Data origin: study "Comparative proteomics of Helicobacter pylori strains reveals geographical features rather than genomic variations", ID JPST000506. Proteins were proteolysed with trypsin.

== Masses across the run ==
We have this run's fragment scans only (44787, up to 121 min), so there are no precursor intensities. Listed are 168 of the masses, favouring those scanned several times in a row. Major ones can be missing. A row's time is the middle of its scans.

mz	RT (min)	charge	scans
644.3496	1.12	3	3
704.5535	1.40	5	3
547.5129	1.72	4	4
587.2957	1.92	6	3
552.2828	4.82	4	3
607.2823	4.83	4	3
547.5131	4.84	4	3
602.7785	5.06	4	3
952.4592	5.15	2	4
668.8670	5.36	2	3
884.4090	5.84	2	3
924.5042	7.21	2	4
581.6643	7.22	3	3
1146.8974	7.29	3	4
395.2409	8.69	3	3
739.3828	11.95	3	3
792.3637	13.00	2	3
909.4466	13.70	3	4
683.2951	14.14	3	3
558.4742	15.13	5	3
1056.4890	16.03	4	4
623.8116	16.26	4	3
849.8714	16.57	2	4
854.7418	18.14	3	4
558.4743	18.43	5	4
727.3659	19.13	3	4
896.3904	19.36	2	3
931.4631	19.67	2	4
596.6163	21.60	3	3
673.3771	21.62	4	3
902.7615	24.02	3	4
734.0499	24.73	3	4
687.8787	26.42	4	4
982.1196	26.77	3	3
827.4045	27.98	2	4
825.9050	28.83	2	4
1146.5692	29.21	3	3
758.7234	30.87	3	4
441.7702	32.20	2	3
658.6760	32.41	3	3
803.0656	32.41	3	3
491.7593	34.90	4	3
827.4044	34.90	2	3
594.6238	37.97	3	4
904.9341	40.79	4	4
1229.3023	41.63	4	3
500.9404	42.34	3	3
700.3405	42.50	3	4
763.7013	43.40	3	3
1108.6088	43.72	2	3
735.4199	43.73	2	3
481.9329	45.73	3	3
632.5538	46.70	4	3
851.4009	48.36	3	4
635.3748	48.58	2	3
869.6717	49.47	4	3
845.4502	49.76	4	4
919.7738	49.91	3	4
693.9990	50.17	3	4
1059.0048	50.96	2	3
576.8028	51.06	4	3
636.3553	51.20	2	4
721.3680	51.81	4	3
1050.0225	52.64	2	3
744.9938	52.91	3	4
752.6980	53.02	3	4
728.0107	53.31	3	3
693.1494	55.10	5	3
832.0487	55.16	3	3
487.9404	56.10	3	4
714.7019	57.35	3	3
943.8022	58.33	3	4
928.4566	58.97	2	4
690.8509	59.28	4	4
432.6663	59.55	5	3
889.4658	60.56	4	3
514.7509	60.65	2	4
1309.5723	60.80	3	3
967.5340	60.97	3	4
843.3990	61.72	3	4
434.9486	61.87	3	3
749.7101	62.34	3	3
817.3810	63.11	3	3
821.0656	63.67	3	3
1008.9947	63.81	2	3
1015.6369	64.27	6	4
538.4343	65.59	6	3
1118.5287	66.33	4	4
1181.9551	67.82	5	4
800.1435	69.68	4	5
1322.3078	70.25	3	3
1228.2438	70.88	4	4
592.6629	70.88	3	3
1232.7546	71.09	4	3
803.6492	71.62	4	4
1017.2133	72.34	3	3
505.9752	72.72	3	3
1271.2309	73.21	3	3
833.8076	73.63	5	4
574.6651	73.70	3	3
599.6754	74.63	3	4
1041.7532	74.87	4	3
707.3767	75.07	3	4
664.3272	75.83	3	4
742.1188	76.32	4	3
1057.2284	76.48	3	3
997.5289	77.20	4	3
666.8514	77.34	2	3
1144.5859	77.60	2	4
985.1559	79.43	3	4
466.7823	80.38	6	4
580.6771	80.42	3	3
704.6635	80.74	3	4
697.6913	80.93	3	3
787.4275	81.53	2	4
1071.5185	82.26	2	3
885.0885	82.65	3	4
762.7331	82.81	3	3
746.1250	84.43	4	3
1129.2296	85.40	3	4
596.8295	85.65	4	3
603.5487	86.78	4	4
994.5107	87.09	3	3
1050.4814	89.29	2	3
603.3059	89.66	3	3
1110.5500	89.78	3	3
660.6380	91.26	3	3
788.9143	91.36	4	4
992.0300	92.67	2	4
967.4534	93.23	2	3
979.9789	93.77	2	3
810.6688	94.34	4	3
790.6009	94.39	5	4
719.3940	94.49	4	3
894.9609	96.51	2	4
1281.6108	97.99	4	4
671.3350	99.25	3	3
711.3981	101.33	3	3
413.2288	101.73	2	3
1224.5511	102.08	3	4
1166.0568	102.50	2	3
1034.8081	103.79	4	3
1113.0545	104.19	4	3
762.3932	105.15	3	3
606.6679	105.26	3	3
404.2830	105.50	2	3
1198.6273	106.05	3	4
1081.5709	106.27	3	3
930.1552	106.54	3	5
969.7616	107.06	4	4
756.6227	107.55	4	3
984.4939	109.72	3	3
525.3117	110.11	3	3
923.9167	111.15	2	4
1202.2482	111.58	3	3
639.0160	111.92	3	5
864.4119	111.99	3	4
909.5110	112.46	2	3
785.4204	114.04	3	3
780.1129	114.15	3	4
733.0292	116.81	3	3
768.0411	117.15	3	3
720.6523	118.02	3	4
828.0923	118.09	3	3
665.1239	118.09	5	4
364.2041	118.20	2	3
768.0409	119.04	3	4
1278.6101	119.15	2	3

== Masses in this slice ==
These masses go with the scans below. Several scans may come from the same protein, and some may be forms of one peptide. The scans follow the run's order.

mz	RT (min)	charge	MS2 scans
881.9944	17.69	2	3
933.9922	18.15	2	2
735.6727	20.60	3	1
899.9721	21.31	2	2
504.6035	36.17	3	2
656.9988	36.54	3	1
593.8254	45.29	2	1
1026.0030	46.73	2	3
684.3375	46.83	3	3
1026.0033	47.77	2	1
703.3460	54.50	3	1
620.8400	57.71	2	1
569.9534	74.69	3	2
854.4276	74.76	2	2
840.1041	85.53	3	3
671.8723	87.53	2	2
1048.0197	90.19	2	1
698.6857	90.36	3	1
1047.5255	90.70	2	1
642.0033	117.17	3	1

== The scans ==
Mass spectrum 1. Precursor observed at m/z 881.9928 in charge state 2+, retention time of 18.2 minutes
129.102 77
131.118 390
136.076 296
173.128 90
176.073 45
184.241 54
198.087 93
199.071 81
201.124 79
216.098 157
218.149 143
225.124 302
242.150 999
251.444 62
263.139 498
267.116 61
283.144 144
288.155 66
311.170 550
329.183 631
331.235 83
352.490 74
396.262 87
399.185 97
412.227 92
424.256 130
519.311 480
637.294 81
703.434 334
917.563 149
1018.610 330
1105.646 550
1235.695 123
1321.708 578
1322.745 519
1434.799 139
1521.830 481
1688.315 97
Match: IQSLSESTTIAISTLAK
Probability correct: 99%
Peak annotations: 129.10: y1-18 | 198.09: internal QS-18 | 201.12: y2-17 | 216.10: internal QS | 218.15: y2 | 225.12: b2-17 | 242.15: b2 | 288.16: internal SLS | 311.17: b3-18 | 329.18: b3 | 331.24: y3 | 424.26: b4-18 | 519.31: y5 | 703.43: y7 | 917.56: y9 | 1018.61: y10 | 1105.65: y11 | 1321.71: y13 | 1434.80: y14 | 1521.83: y15

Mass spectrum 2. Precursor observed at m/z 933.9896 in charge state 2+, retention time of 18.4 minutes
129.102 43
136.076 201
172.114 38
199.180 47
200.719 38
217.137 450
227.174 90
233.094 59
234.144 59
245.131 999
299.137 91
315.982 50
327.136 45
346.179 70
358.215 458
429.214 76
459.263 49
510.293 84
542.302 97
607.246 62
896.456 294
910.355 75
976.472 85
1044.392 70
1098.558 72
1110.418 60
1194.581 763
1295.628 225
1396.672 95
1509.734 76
Match: MLILTTPSNPTGMLYSK
Probability correct: 50%
Runners-up: MLILTTPSNPTGMIYSK (confidence 50%)
The I/L forms fit the peaks equally well.
Peak annotations (first sequence): 129.10: y1-18 | 136.08: Y immonium | 199.18: internal LI-28 | 217.14: a2 | 227.17: internal LI | 234.14: y2 | 245.13: b2 | 299.14: internal PSN | 358.22: b3 | 510.29: y4 | 896.46: y8 | 1194.58: y11 | 1295.63: y12 | 1396.67: y13

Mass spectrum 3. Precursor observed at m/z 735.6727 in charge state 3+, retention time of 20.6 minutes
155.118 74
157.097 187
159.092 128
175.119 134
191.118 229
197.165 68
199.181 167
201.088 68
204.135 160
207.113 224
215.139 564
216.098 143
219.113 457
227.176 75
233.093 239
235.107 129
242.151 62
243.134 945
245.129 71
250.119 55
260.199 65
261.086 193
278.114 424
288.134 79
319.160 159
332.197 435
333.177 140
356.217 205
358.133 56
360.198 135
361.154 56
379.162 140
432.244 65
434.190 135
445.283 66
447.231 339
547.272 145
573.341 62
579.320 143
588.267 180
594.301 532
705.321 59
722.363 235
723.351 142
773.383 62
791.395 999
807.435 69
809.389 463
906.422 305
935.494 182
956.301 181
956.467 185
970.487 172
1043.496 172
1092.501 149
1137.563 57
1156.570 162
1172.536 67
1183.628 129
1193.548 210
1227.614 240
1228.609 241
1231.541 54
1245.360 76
Match: AFLLQGGDC(+57.02)AESFSQFSANR
Probability correct: 99%
Peak annotations: 175.12: y1 | 191.12: a2 | 219.11: b2 | 332.20: b3 | 358.13: internal QGGD | 360.20: y3 | 445.28: b4 | 447.23: y4 | 573.34: b5 | 594.30: y5 | 722.36: y6 | 809.39: y7 | 956.47: y8 | 1043.50: y9 | 1172.54: y10 | 1231.54: b12-18

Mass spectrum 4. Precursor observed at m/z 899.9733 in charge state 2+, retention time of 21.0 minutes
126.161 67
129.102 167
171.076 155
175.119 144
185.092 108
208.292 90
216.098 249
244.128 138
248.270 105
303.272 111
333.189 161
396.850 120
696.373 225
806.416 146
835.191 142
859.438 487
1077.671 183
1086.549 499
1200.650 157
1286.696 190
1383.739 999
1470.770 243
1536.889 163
Match: LSQSPSLNLYSLYASR
Probability correct: 99%
Peak annotations: 175.12: y1 | 185.09: internal SP | 216.10: internal SQ | 333.19: y3 | 696.37: y6 | 859.44: y7 | 1086.55: y9 | 1286.70: y11 | 1383.74: y12 | 1470.77: y13

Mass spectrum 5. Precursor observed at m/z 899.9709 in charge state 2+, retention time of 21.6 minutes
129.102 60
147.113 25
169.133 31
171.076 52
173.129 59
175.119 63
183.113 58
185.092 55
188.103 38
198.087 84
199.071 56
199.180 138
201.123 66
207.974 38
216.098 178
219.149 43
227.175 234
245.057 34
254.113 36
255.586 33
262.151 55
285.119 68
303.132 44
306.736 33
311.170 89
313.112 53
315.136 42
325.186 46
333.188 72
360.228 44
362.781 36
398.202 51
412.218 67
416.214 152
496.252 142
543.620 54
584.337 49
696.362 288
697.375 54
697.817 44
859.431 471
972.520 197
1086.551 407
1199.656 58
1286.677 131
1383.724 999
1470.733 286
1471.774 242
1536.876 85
Same precursor as scan 4. The peaks in common include scan 4's y1, y3, y6, y7, y9, y11 and y12.
Match: LSQSPSLNLYSLYASR
Probability correct: 99%
Peak annotations: 173.13: a2 | 175.12: y1 | 183.11: b2-18 | 185.09: internal SP | 188.10: internal SQ-28 | 198.09: internal SQ-18 | 201.12: b2 | 216.10: internal SQ | 262.15: y2 | 285.12: internal SQS-18 | 303.13: internal SQS | 311.17: b3-18 | 333.19: y3 | 398.20: b4-18 | 412.22: internal PSLN | 416.21: b4 | 496.25: y4 | 696.36: y6 | 697.38: y6 isotope | 859.43: y7 | 972.52: y8 | 1086.55: y9 | 1286.68: y11 | 1383.72: y12

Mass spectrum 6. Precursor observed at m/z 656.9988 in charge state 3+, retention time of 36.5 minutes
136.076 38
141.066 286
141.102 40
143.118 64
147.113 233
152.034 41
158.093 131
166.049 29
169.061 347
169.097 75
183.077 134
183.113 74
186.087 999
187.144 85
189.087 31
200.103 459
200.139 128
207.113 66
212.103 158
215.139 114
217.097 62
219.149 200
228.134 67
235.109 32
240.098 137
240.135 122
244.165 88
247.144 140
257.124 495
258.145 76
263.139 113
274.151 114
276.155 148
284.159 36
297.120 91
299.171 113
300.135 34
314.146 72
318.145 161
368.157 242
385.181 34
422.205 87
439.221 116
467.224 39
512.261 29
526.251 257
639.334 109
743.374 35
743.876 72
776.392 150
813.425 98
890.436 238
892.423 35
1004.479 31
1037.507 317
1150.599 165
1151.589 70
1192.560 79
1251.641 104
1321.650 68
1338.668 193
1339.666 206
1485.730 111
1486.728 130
Match: ANAQVFSTLFNHLSYEK
Probability correct: 99%
Peak annotations: 136.08: Y immonium | 147.11: y1 | 158.09: a2 | 169.06: b2-17 | 186.09: b2 | 187.14: internal TL-28 | 189.09: internal ST | 200.10: internal AQ | 200.14: internal QV-28 | 207.11: internal FS-28 | 215.14: internal TL | 217.10: internal FS-18 | 219.15: internal VF-28 | 228.13: internal QV | 235.11: internal FS | 240.10: b3-17 | 247.14: internal VF | 257.12: b3 | 258.15: y2-18 | 276.16: y2 | 299.17: internal AQV | 314.15: internal NAQ | 368.16: b4-17 | 385.18: b4 | 439.22: y3 | 467.22: b5-17 | 512.26: internal LFNH | 526.25: y4 | 639.33: y5 | 743.37: y12^2+ | 776.39: y6 | 890.44: y7 | 1037.51: y8 | 1150.60: y9 | 1151.59: y9 isotope | 1251.64: y10 | 1321.65: y11-17 | 1338.67: y11 | 1339.67: y11 isotope | 1485.73: y12 | 1486.73: y12 isotope

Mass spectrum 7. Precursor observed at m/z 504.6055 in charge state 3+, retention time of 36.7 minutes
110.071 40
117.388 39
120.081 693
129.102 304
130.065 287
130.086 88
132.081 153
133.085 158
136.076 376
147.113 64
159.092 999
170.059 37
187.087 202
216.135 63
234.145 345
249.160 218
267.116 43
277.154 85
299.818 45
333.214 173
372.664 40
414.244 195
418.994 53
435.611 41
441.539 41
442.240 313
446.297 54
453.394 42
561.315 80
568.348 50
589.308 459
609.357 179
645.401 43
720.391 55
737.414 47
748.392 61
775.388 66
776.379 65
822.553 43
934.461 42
Match: DRAVFWQYLVSK
Probability correct: 99%
Peak annotations: 120.08: F immonium | 129.10: y1-18 | 130.09: y1-17 | 136.08: Y immonium | 147.11: y1 | 159.09: W immonium | 216.14: y2-18 | 234.15: y2 | 249.16: internal YL-28 | 277.15: internal YL | 333.21: y3 | 414.24: a4 | 442.24: b4 | 446.30: y4 | 561.32: a5 | 589.31: b5 | 609.36: y5 | 720.39: y6-17 | 737.41: y6 | 775.39: b6 | 776.38: b6 isotope

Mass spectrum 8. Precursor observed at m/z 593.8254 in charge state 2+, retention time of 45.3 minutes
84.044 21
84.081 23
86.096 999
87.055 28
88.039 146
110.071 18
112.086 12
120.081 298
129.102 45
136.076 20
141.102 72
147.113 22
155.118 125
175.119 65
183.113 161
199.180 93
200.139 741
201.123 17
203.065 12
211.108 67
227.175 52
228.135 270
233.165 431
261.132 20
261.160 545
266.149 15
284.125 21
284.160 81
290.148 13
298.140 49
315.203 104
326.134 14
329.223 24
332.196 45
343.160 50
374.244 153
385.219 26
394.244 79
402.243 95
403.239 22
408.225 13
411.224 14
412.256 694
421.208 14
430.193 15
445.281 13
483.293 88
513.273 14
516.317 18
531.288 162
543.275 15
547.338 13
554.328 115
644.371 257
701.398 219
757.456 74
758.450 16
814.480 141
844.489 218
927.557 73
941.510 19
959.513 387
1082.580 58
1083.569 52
Match: NLDSLLENLR
Probability correct: 99%
Peak annotations: 84.04: E-18 immonium | 86.10: L/I immonium | 87.06: a1 | 88.04: D immonium | 112.09: R-17 immonium | 175.12: y1 | 183.11: internal SL-18 | 199.18: internal LL-28 | 200.14: a2 | 201.12: internal SL | 203.07: internal DS | 211.11: b2-17 | 227.18: internal LL | 228.14: b2 | 326.13: b3-17 | 343.16: b3 | 385.22: y3-17 | 402.24: y3 | 430.19: b4 | 513.27: y4-18 | 531.29: y4 | 543.28: b5 | 644.37: y5 | 757.46: y6 | 758.45: y6 isotope | 844.49: y7 | 941.51: y8-18 | 959.51: y8
Probably mixed in: LFILFAAPPAK [z=2] - 147.11: y1 | 261.16: b2 | 315.20: y3 | 374.24: b3 | 412.26: y4 | 483.29: y5 | 554.33: y6 | 701.40: y7 | 814.48: y8 | 927.56: y9

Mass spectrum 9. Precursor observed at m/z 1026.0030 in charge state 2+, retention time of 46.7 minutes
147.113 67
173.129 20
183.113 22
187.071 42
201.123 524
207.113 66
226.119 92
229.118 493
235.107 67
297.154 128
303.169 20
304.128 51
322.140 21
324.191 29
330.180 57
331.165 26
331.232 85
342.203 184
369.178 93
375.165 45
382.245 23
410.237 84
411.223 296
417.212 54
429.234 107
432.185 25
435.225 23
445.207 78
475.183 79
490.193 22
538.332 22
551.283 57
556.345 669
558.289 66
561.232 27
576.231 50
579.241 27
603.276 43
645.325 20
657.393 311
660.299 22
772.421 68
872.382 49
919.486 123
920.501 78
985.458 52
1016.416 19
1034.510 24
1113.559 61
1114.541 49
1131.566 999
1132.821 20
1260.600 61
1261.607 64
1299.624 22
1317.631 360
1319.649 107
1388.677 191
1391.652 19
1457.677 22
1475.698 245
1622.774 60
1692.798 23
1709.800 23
Match: DILSFSAGEPDFDTPQAIK
Probability correct: 99%
Peak annotations: 147.11: y1 | 187.07: internal GE | 201.12: a2 | 207.11: internal SF-28 | 226.12: internal PQ | 229.12: b2 | 235.11: internal SF | 297.15: internal PQA | 304.13: internal SFS-18 | 322.14: internal SFS | 324.19: b3-18 | 331.23: y3 | 342.20: b3 | 410.24: internal PQAI | 411.22: b4-18 | 429.23: b4 | 435.23: internal LSFS | 475.18: internal PDFD | 556.35: y5 | 558.29: b5-18 | 576.23: internal PDFDT | 645.33: b6-18 | 657.39: y6 | 772.42: y7 | 919.49: y8 | 920.50: y8 isotope | 1034.51: y9 | 1113.56: y10-18 | 1131.57: y10 | 1260.60: y11 | 1261.61: y11 isotope | 1299.62: y12-18 | 1317.63: y12 | 1388.68: y13 | 1457.68: y14-18 | 1475.70: y14 | 1622.77: y15 | 1709.80: y16

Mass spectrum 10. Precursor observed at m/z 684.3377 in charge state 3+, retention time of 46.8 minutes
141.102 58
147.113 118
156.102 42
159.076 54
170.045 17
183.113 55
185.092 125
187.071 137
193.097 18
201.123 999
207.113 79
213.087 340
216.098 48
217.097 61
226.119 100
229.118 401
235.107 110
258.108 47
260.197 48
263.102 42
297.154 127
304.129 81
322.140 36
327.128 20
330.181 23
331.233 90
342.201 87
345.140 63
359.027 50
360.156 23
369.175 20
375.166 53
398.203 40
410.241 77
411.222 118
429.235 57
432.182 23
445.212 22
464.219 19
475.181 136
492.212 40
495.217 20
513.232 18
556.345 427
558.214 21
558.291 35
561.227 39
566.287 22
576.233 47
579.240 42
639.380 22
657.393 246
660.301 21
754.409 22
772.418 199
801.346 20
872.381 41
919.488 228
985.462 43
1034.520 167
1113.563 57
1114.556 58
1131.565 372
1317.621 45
The same neutral mass as scan 9, at another charge and at about the same time. The peaks in common include that scan's y3, y5, y6, y7, y8, y9, y10 and y12.
Match: DILSFSAGEPDFDTPQAIK
Probability correct: 99%
Peak annotations: 147.11: y1 | 159.08: internal SA | 185.09: internal PD-28 | 187.07: internal GE | 201.12: a2 | 207.11: internal SF-28 | 213.09: internal PD | 216.10: internal SAG | 217.10: internal SF-18 | 226.12: internal PQ | 229.12: b2 | 235.11: internal SF | 258.11: internal AGE | 260.20: y2 | 263.10: internal DF | 297.15: internal PQA | 304.13: internal SFS-18 | 322.14: internal SFS | 331.23: y3 | 342.20: b3 | 345.14: internal SAGE | 360.16: internal PDF | 398.20: internal TPQA | 410.24: internal PQAI | 411.22: b4-18 | 429.24: b4 | 475.18: internal PDFD | 556.35: y5 | 558.29: b5-18 | 566.29: y10^2+ | 576.23: internal PDFDT | 639.38: y6-18 | 657.39: y6 | 754.41: y7-18 | 772.42: y7 | 919.49: y8 | 1034.52: y9 | 1113.56: y10-18 | 1114.56: y10-18 isotope | 1131.57: y10 | 1317.62: y12

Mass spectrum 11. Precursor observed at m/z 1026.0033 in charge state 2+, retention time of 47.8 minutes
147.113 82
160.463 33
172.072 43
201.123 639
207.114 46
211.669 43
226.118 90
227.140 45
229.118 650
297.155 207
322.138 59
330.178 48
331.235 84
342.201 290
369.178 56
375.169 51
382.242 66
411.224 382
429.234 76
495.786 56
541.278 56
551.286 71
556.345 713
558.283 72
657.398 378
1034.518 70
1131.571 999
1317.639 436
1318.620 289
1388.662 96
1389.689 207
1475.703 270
Same precursor as scan 9. Shared peaks include that scan's y3, y5, y6, y9, y10, y12, y13 and y14.
Match: DILSFSAGEPDFDTPQAIK
Probability correct: 99%
Peak annotations: 147.11: y1 | 201.12: a2 | 226.12: internal PQ | 229.12: b2 | 297.16: internal PQA | 322.14: internal SFS | 331.24: y3 | 342.20: b3 | 411.22: b4-18 | 429.23: b4 | 556.35: y5 | 657.40: y6 | 1034.52: y9 | 1131.57: y10 | 1317.64: y12 | 1388.66: y13 | 1475.70: y14

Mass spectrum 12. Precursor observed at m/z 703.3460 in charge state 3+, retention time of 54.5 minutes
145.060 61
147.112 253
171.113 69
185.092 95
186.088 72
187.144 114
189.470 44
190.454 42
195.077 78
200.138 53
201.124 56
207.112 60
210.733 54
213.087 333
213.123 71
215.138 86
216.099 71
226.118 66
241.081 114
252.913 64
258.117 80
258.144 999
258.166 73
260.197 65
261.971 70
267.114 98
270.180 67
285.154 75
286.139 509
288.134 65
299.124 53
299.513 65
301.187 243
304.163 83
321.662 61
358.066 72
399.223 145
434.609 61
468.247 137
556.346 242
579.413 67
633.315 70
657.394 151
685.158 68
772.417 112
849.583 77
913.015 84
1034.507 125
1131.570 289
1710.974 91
Against scan 11, this peptide measures about 57.02 Da heavier. Recurring here: that scan's y1, y5, y6, y9 and y10. Moved by the same mass: scan 11's b2 to 286.14, b3 to 399.22.
Match: (+57.02)-DILSFSAGEPDFDTPQAIK
Probability correct: 70%
Runners-up: another sequence or form (confidence 30%)
Peak annotations: 145.06: a1 | 147.11: y1 | 185.09: internal PD-28 | 201.12: internal LS | 213.09: internal PD | 216.10: internal SAG | 226.12: internal PQ | 258.14: a2 | 260.20: y2 | 286.14: b2 | 399.22: b3 | 468.25: b4-18 | 556.35: y5 | 633.32: b5 | 657.39: y6 | 772.42: y7 | 1034.51: y9 | 1131.57: y10

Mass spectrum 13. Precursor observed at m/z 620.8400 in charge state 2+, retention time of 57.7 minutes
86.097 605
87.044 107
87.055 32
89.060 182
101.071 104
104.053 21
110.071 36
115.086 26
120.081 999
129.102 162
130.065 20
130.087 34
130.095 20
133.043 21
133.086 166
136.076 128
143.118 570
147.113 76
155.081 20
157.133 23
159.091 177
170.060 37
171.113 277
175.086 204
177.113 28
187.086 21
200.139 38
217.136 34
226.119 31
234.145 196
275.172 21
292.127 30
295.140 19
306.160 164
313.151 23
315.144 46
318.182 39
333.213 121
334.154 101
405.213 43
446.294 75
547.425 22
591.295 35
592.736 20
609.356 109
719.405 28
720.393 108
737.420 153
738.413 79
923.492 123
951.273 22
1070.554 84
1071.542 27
Relative to scan 7, this peptide measures about 271.13 Da lighter. The peaks in common include that scan's y1, y2, y3, y4, y5 and y6. Moved by the same mass: that scan's b4 to 171.11 (b2 here), b5 to 318.18 (b3 here).
Match: AVFWQYLVSK
Probability correct: 99%
Peak annotations: 86.10: L/I immonium | 101.07: Q immonium | 120.08: F immonium | 129.10: y1-18 | 130.09: y1-17 | 136.08: Y immonium | 143.12: a2 | 147.11: y1 | 159.09: W immonium | 171.11: b2 | 234.15: y2 | 292.13: internal QY | 306.16: internal FW-28 | 315.14: internal WQ | 318.18: b3 | 333.21: y3 | 334.15: internal FW | 405.21: internal QYL | 446.29: y4 | 591.30: internal WQYL | 609.36: y5 | 719.41: y6-18 | 720.39: y6-17 | 737.42: y6 | 738.41: y6 isotope | 923.49: y7 | 1070.55: y8 | 1071.54: y8 isotope

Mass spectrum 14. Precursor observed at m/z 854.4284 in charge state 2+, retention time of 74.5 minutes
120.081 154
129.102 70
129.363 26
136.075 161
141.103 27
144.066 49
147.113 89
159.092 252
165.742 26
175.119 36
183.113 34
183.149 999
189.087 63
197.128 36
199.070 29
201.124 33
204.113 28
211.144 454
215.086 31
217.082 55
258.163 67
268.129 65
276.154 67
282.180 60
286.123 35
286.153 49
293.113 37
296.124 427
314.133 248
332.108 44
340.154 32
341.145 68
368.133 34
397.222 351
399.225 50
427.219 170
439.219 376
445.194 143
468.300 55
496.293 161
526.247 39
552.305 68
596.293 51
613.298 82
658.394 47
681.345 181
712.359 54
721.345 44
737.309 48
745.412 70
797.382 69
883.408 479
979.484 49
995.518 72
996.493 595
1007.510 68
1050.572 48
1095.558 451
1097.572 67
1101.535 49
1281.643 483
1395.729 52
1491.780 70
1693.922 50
Match: DTPIWVLSDEIYEK
Probability correct: 50%
Runners-up: DTPIWVISDEIYEK (confidence 50%)
The I/L forms fit the peaks equally well.
Peak annotations (first sequence): 129.10: y1-18 | 136.08: Y immonium | 147.11: y1 | 159.09: W immonium | 183.11: internal LS-18 | 183.15: internal PI-28 | 189.09: a2 | 199.07: b2-18 | 201.12: internal LS | 211.14: internal PI | 217.08: b2 | 258.16: internal WV-28 | 276.15: y2 | 286.15: internal WV | 293.11: internal YE | 296.12: b3-18 | 314.13: b3 | 332.11: internal SDE | 397.22: internal PIW | 399.23: a4 | 427.22: b4 | 439.22: y3 | 445.19: internal LSDE | 496.29: internal PIWV | 552.31: y4 | 613.30: b5 | 681.35: y5 | 712.36: b6 | 883.41: y7 | 996.49: y8 | 1095.56: y9 | 1281.64: y10 | 1491.78: y12

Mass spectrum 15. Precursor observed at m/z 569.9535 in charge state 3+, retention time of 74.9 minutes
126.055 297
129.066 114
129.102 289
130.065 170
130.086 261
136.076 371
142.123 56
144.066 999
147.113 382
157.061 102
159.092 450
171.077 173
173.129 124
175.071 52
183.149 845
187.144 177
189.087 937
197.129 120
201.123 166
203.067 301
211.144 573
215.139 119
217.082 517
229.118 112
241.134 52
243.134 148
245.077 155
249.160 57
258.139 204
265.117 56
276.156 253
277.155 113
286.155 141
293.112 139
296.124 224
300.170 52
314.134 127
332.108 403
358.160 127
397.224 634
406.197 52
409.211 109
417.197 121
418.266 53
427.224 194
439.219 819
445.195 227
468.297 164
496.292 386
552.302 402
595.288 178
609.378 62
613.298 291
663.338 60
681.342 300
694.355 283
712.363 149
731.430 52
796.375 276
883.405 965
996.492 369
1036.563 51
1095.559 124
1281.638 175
Match: DTPIWVLSDEIYEK
Probability correct: 50%
Runners-up: DTPIWVISDEIYEK (confidence 50%)
The I/L forms fit the peaks equally well.
Peak annotations (first sequence): 129.10: y1-18 | 130.09: y1-17 | 136.08: Y immonium | 147.11: y1 | 159.09: W immonium | 173.13: internal LS-28 | 175.07: internal SD-28 | 183.15: internal PI-28 | 189.09: a2 | 201.12: internal LS | 203.07: internal SD | 211.14: internal PI | 215.14: internal EI-28 | 217.08: b2 | 243.13: internal EI | 245.08: internal DE | 249.16: internal IY-28 | 265.12: internal YE-28 | 276.16: y2 | 277.16: internal IY | 286.16: internal WV | 293.11: internal YE | 296.12: b3-18 | 300.17: internal IW | 314.13: b3 | 332.11: internal SDE | 358.16: internal DEI | 397.22: internal PIW | 406.20: internal EIY | 409.21: b4-18 | 427.22: b4 | 439.22: y3 | 445.20: internal LSDE | 496.29: internal PIWV | 552.30: y4 | 595.29: b5-18 | 609.38: internal PIWVL | 613.30: b5 | 663.34: y5-18 | 681.34: y5 | 694.36: b6-18 | 712.36: b6 | 796.38: y6 | 883.41: y7 | 996.49: y8 | 1095.56: y9 | 1281.64: y10

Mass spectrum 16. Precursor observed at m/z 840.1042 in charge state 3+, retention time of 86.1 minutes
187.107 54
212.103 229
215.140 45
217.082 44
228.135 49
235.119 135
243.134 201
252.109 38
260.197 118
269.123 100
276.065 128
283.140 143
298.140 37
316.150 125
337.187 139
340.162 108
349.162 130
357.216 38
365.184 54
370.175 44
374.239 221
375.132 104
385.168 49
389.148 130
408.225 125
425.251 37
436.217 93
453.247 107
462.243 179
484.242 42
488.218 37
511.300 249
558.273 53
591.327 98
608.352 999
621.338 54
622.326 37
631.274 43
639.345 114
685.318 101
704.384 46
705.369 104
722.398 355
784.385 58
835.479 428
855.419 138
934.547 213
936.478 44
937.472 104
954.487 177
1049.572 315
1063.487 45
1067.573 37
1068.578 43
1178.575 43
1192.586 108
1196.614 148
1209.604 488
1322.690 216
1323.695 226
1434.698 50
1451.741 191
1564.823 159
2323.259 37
Match: IGPNASVSEVLELC(+57.02)DVLNPHNIK
Probability correct: 50%
Runners-up: IGPNASVSEVLELC(+57.02)DVLNPHNLK (confidence 50%)
The I/L forms fit the peaks equally well.
Peak annotations (first sequence): 187.11: internal SV | 212.10: internal PN | 215.14: internal LE-28 | 217.08: internal SE | 228.14: internal LN | 235.12: internal PH | 243.13: internal LE | 252.11: internal HN | 260.20: y2 | 269.12: internal GPN | 276.07: internal C(+57.02)D | 283.14: internal PNA | 298.14: internal VSE-18 | 316.15: internal VSE | 340.16: internal GPNA | 349.16: internal NPH | 357.22: y3-17 | 365.18: b4-17 | 370.18: internal PNAS | 374.24: y3 | 375.13: internal C(+57.02)DV | 389.15: internal LC(+57.02)D | 425.25: a5 | 436.22: b5-17 | 453.25: b5 | 462.24: internal LNPH | 488.22: internal LC(+57.02)DV | 511.30: y4 | 591.33: y5-17 | 608.35: y5 | 621.34: b7-18 | 622.33: b7-17 | 639.35: b7 | 705.37: y6-17 | 722.40: y6 | 835.48: y7 | 855.42: b9 | 934.55: y8 | 936.48: b10-18 | 937.47: b10-17 | 954.49: b10 | 1049.57: y9 | 1067.57: b11 | 1068.58: b11 isotope | 1192.59: y10-17 | 1196.61: b12 | 1209.60: y10 | 1322.69: y11 | 1323.70: y11 isotope | 1434.70: y12-17 | 1451.74: y12 | 1564.82: y13

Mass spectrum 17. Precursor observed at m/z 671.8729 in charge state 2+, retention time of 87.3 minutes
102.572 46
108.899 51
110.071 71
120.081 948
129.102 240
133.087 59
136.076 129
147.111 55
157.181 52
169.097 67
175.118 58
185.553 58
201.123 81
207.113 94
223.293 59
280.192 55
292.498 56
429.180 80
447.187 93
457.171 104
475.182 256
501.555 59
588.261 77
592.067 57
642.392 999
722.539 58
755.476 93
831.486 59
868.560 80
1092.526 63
Match: (-17.03)-QESFLLPAVISR
Probability correct: 90%
Peak annotations: 120.08: F immonium | 169.10: internal PA | 175.12: y1 | 201.12: internal IS | 447.19: a4 | 457.17: b4-18 | 475.18: b4 | 588.26: b5 | 642.39: y6 | 755.48: y7 | 868.56: y8

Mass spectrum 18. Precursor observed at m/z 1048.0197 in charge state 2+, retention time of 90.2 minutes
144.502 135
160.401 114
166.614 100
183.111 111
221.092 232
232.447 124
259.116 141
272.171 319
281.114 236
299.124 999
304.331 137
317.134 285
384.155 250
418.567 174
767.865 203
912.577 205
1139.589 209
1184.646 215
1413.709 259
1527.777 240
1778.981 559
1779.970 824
Match: YGYLALNDALEDELIEPR at M+1
Probability correct: 60%
Runners-up: YGYLALN(+0.98)DALEDELIEPR (confidence 30%)
The extra dalton could be deamidation or an isotope peak.
Peak annotations (first sequence): 221.09: b2 | 272.17: y2 | 384.16: b3

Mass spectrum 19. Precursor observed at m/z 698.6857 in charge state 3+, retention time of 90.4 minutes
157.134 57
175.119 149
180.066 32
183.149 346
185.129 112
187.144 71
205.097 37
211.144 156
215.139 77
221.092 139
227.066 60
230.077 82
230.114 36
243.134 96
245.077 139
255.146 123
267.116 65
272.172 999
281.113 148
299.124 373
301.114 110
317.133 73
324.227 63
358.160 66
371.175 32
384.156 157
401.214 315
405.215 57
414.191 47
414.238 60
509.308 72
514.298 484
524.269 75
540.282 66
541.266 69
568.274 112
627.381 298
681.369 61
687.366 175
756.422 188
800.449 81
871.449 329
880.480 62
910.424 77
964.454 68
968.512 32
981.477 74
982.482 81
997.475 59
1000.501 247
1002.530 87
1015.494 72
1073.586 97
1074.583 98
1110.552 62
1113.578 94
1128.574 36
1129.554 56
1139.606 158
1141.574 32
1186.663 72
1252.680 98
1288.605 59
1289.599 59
Match: YGYLALNDALEDELIEPR
Probability correct: 99%
Peak annotations: 157.13: internal LA-28 | 175.12: y1 | 185.13: internal LA | 215.14: internal LE-28 | 221.09: b2 | 227.07: internal ED-18 | 230.08: internal ND | 243.13: internal LE | 245.08: internal ED | 255.15: y2-17 | 272.17: y2 | 301.11: internal NDA | 358.16: internal LED | 384.16: b3 | 401.21: y3 | 405.22: internal GYLA | 514.30: y4 | 540.28: a5 | 568.27: b5 | 627.38: y5 | 681.37: b6 | 756.42: y6 | 871.45: y7 | 910.42: b8 | 964.45: b9-17 | 981.48: b9 | 982.48: y8-18 | 1000.50: y8 | 1113.58: y9

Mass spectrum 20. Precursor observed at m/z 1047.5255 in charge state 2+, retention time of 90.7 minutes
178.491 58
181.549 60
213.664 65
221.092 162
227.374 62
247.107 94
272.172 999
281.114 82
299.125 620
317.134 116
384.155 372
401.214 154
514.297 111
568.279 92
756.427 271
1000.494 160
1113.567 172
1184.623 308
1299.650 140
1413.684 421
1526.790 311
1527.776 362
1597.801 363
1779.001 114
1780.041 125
Same neutral mass as scan 19, in a different charge state and at about the same time. The peaks in common include scan 19's b3, b5, y2, y3, y4, y6, y8 and y9.
Match: YGYLALNDALEDELIEPR
Probability correct: 99%
Peak annotations: 221.09: b2 | 272.17: y2 | 384.16: b3 | 401.21: y3 | 514.30: y4 | 568.28: b5 | 756.43: y6 | 1000.49: y8 | 1113.57: y9 | 1184.62: y10 | 1299.65: y11 | 1413.68: y12 | 1526.79: y13 | 1527.78: y13 isotope | 1597.80: y14

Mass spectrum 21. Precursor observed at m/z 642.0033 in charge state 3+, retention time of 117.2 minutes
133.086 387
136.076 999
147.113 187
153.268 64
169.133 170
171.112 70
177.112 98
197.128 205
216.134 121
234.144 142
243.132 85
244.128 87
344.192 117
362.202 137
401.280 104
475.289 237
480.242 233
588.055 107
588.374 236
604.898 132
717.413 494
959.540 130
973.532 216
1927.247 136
Match: EAYPVLYEELEILQSK
Probability correct: 90%
Peak annotations: 136.08: Y immonium | 147.11: y1 | 169.13: internal PV-28 | 197.13: internal PV | 216.13: y2-18 | 234.14: y2 | 243.13: internal EL | 344.19: y3-18 | 362.20: y3 | 475.29: y4 | 588.37: y5 | 717.41: y6 | 959.54: y8

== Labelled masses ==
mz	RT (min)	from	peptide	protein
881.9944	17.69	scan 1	IQSLSESTTIAISTLAK	Aminotransferase (A0A438PUB5)
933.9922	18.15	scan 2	MLILTTPSNPTGMLYSK (I or L uncertain)	Aminotransferase (A0A438PUB5)
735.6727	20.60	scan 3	AFLLQGGDC(+57.02)AESFSQFSANR	Phospho-2-dehydro-3-deoxyheptonate aldolase (A0AB73QLH6)
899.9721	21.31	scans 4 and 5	LSQSPSLNLYSLYASR	a variant or close relative of Lytic transglycosylase domain-containing protein (A0AAE7P6R8)
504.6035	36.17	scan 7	DRAVFWQYLVSK	Lytic transglycosylase domain-containing protein (A0AAE7P6R8)
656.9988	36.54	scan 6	ANAQVFSTLFNHLSYEK	a variant or close relative of Lytic transglycosylase domain-containing protein (A0AAE7P6R8)
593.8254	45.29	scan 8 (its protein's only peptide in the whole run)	NLDSLLENLR	chorismate mutase (A0A086RSR3) (rests on one peptide)
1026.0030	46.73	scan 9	DILSFSAGEPDFDTPQAIK	Aminotransferase (A0A438PUB5)
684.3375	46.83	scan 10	DILSFSAGEPDFDTPQAIK	Aminotransferase (A0A438PUB5)
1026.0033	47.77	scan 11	DILSFSAGEPDFDTPQAIK	Aminotransferase (A0A438PUB5)
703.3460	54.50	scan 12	(+57.02)-DILSFSAGEPDFDTPQAIK (uncertain)	Aminotransferase (A0A438PUB5), if the peptide is right
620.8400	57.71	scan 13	AVFWQYLVSK	Lytic transglycosylase domain-containing protein (A0AAE7P6R8)
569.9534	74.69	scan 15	DTPIWVLSDEIYEK (I or L uncertain)	a variant or close relative of Aminotransferase (A0A438PUB5)
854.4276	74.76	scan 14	DTPIWVLSDEIYEK (I or L uncertain)	a variant or close relative of Aminotransferase (A0A438PUB5)
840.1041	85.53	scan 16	IGPNASVSEVLELC(+57.02)DVLNPHNIK (I or L uncertain)	Phospho-2-dehydro-3-deoxyheptonate aldolase (A0AB73QLH6)
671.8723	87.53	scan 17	(-17.03)-QESFLLPAVISR	Lytic transglycosylase domain-containing protein (A0AAE7P6R8)
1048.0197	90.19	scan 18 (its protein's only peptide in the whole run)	YGYLALNDALEDELIEPR at M+1 (uncertain)	Cytochrome c oxidase, cbb3-type, CcoQ subunit (A0A2T6RSQ6) (rests on one peptide)
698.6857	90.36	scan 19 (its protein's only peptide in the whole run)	YGYLALNDALEDELIEPR	Cytochrome c oxidase, cbb3-type, CcoQ subunit (A0A2T6RSQ6) (rests on one peptide)
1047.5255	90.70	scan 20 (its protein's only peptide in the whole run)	YGYLALNDALEDELIEPR	Cytochrome c oxidase, cbb3-type, CcoQ subunit (A0A2T6RSQ6) (rests on one peptide)
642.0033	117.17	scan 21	EAYPVLYEELEILQSK	Lytic transglycosylase domain-containing protein (A0AAE7P6R8)

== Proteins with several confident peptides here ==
- Scans 1, 2, 9, 10, 11, 14 and 15: 4 peptides of Aminotransferase (ECC12_03885, A0A438PUB5) or of its close relatives. Scan 12 may belong here too.
- Scans 3 and 16: 2 peptides of Phospho-2-dehydro-3-deoxyheptonate aldolase (BB451_02520, A0AB73QLH6). These scans cover residues 62-81 and 291-313 of its 449 residues.
- Scans 4, 5, 6, 7, 13, 17 and 21: 6 peptides of Lytic transglycosylase domain-containing protein (HG562_03680, A0AAE7P6R8) or of its close relatives.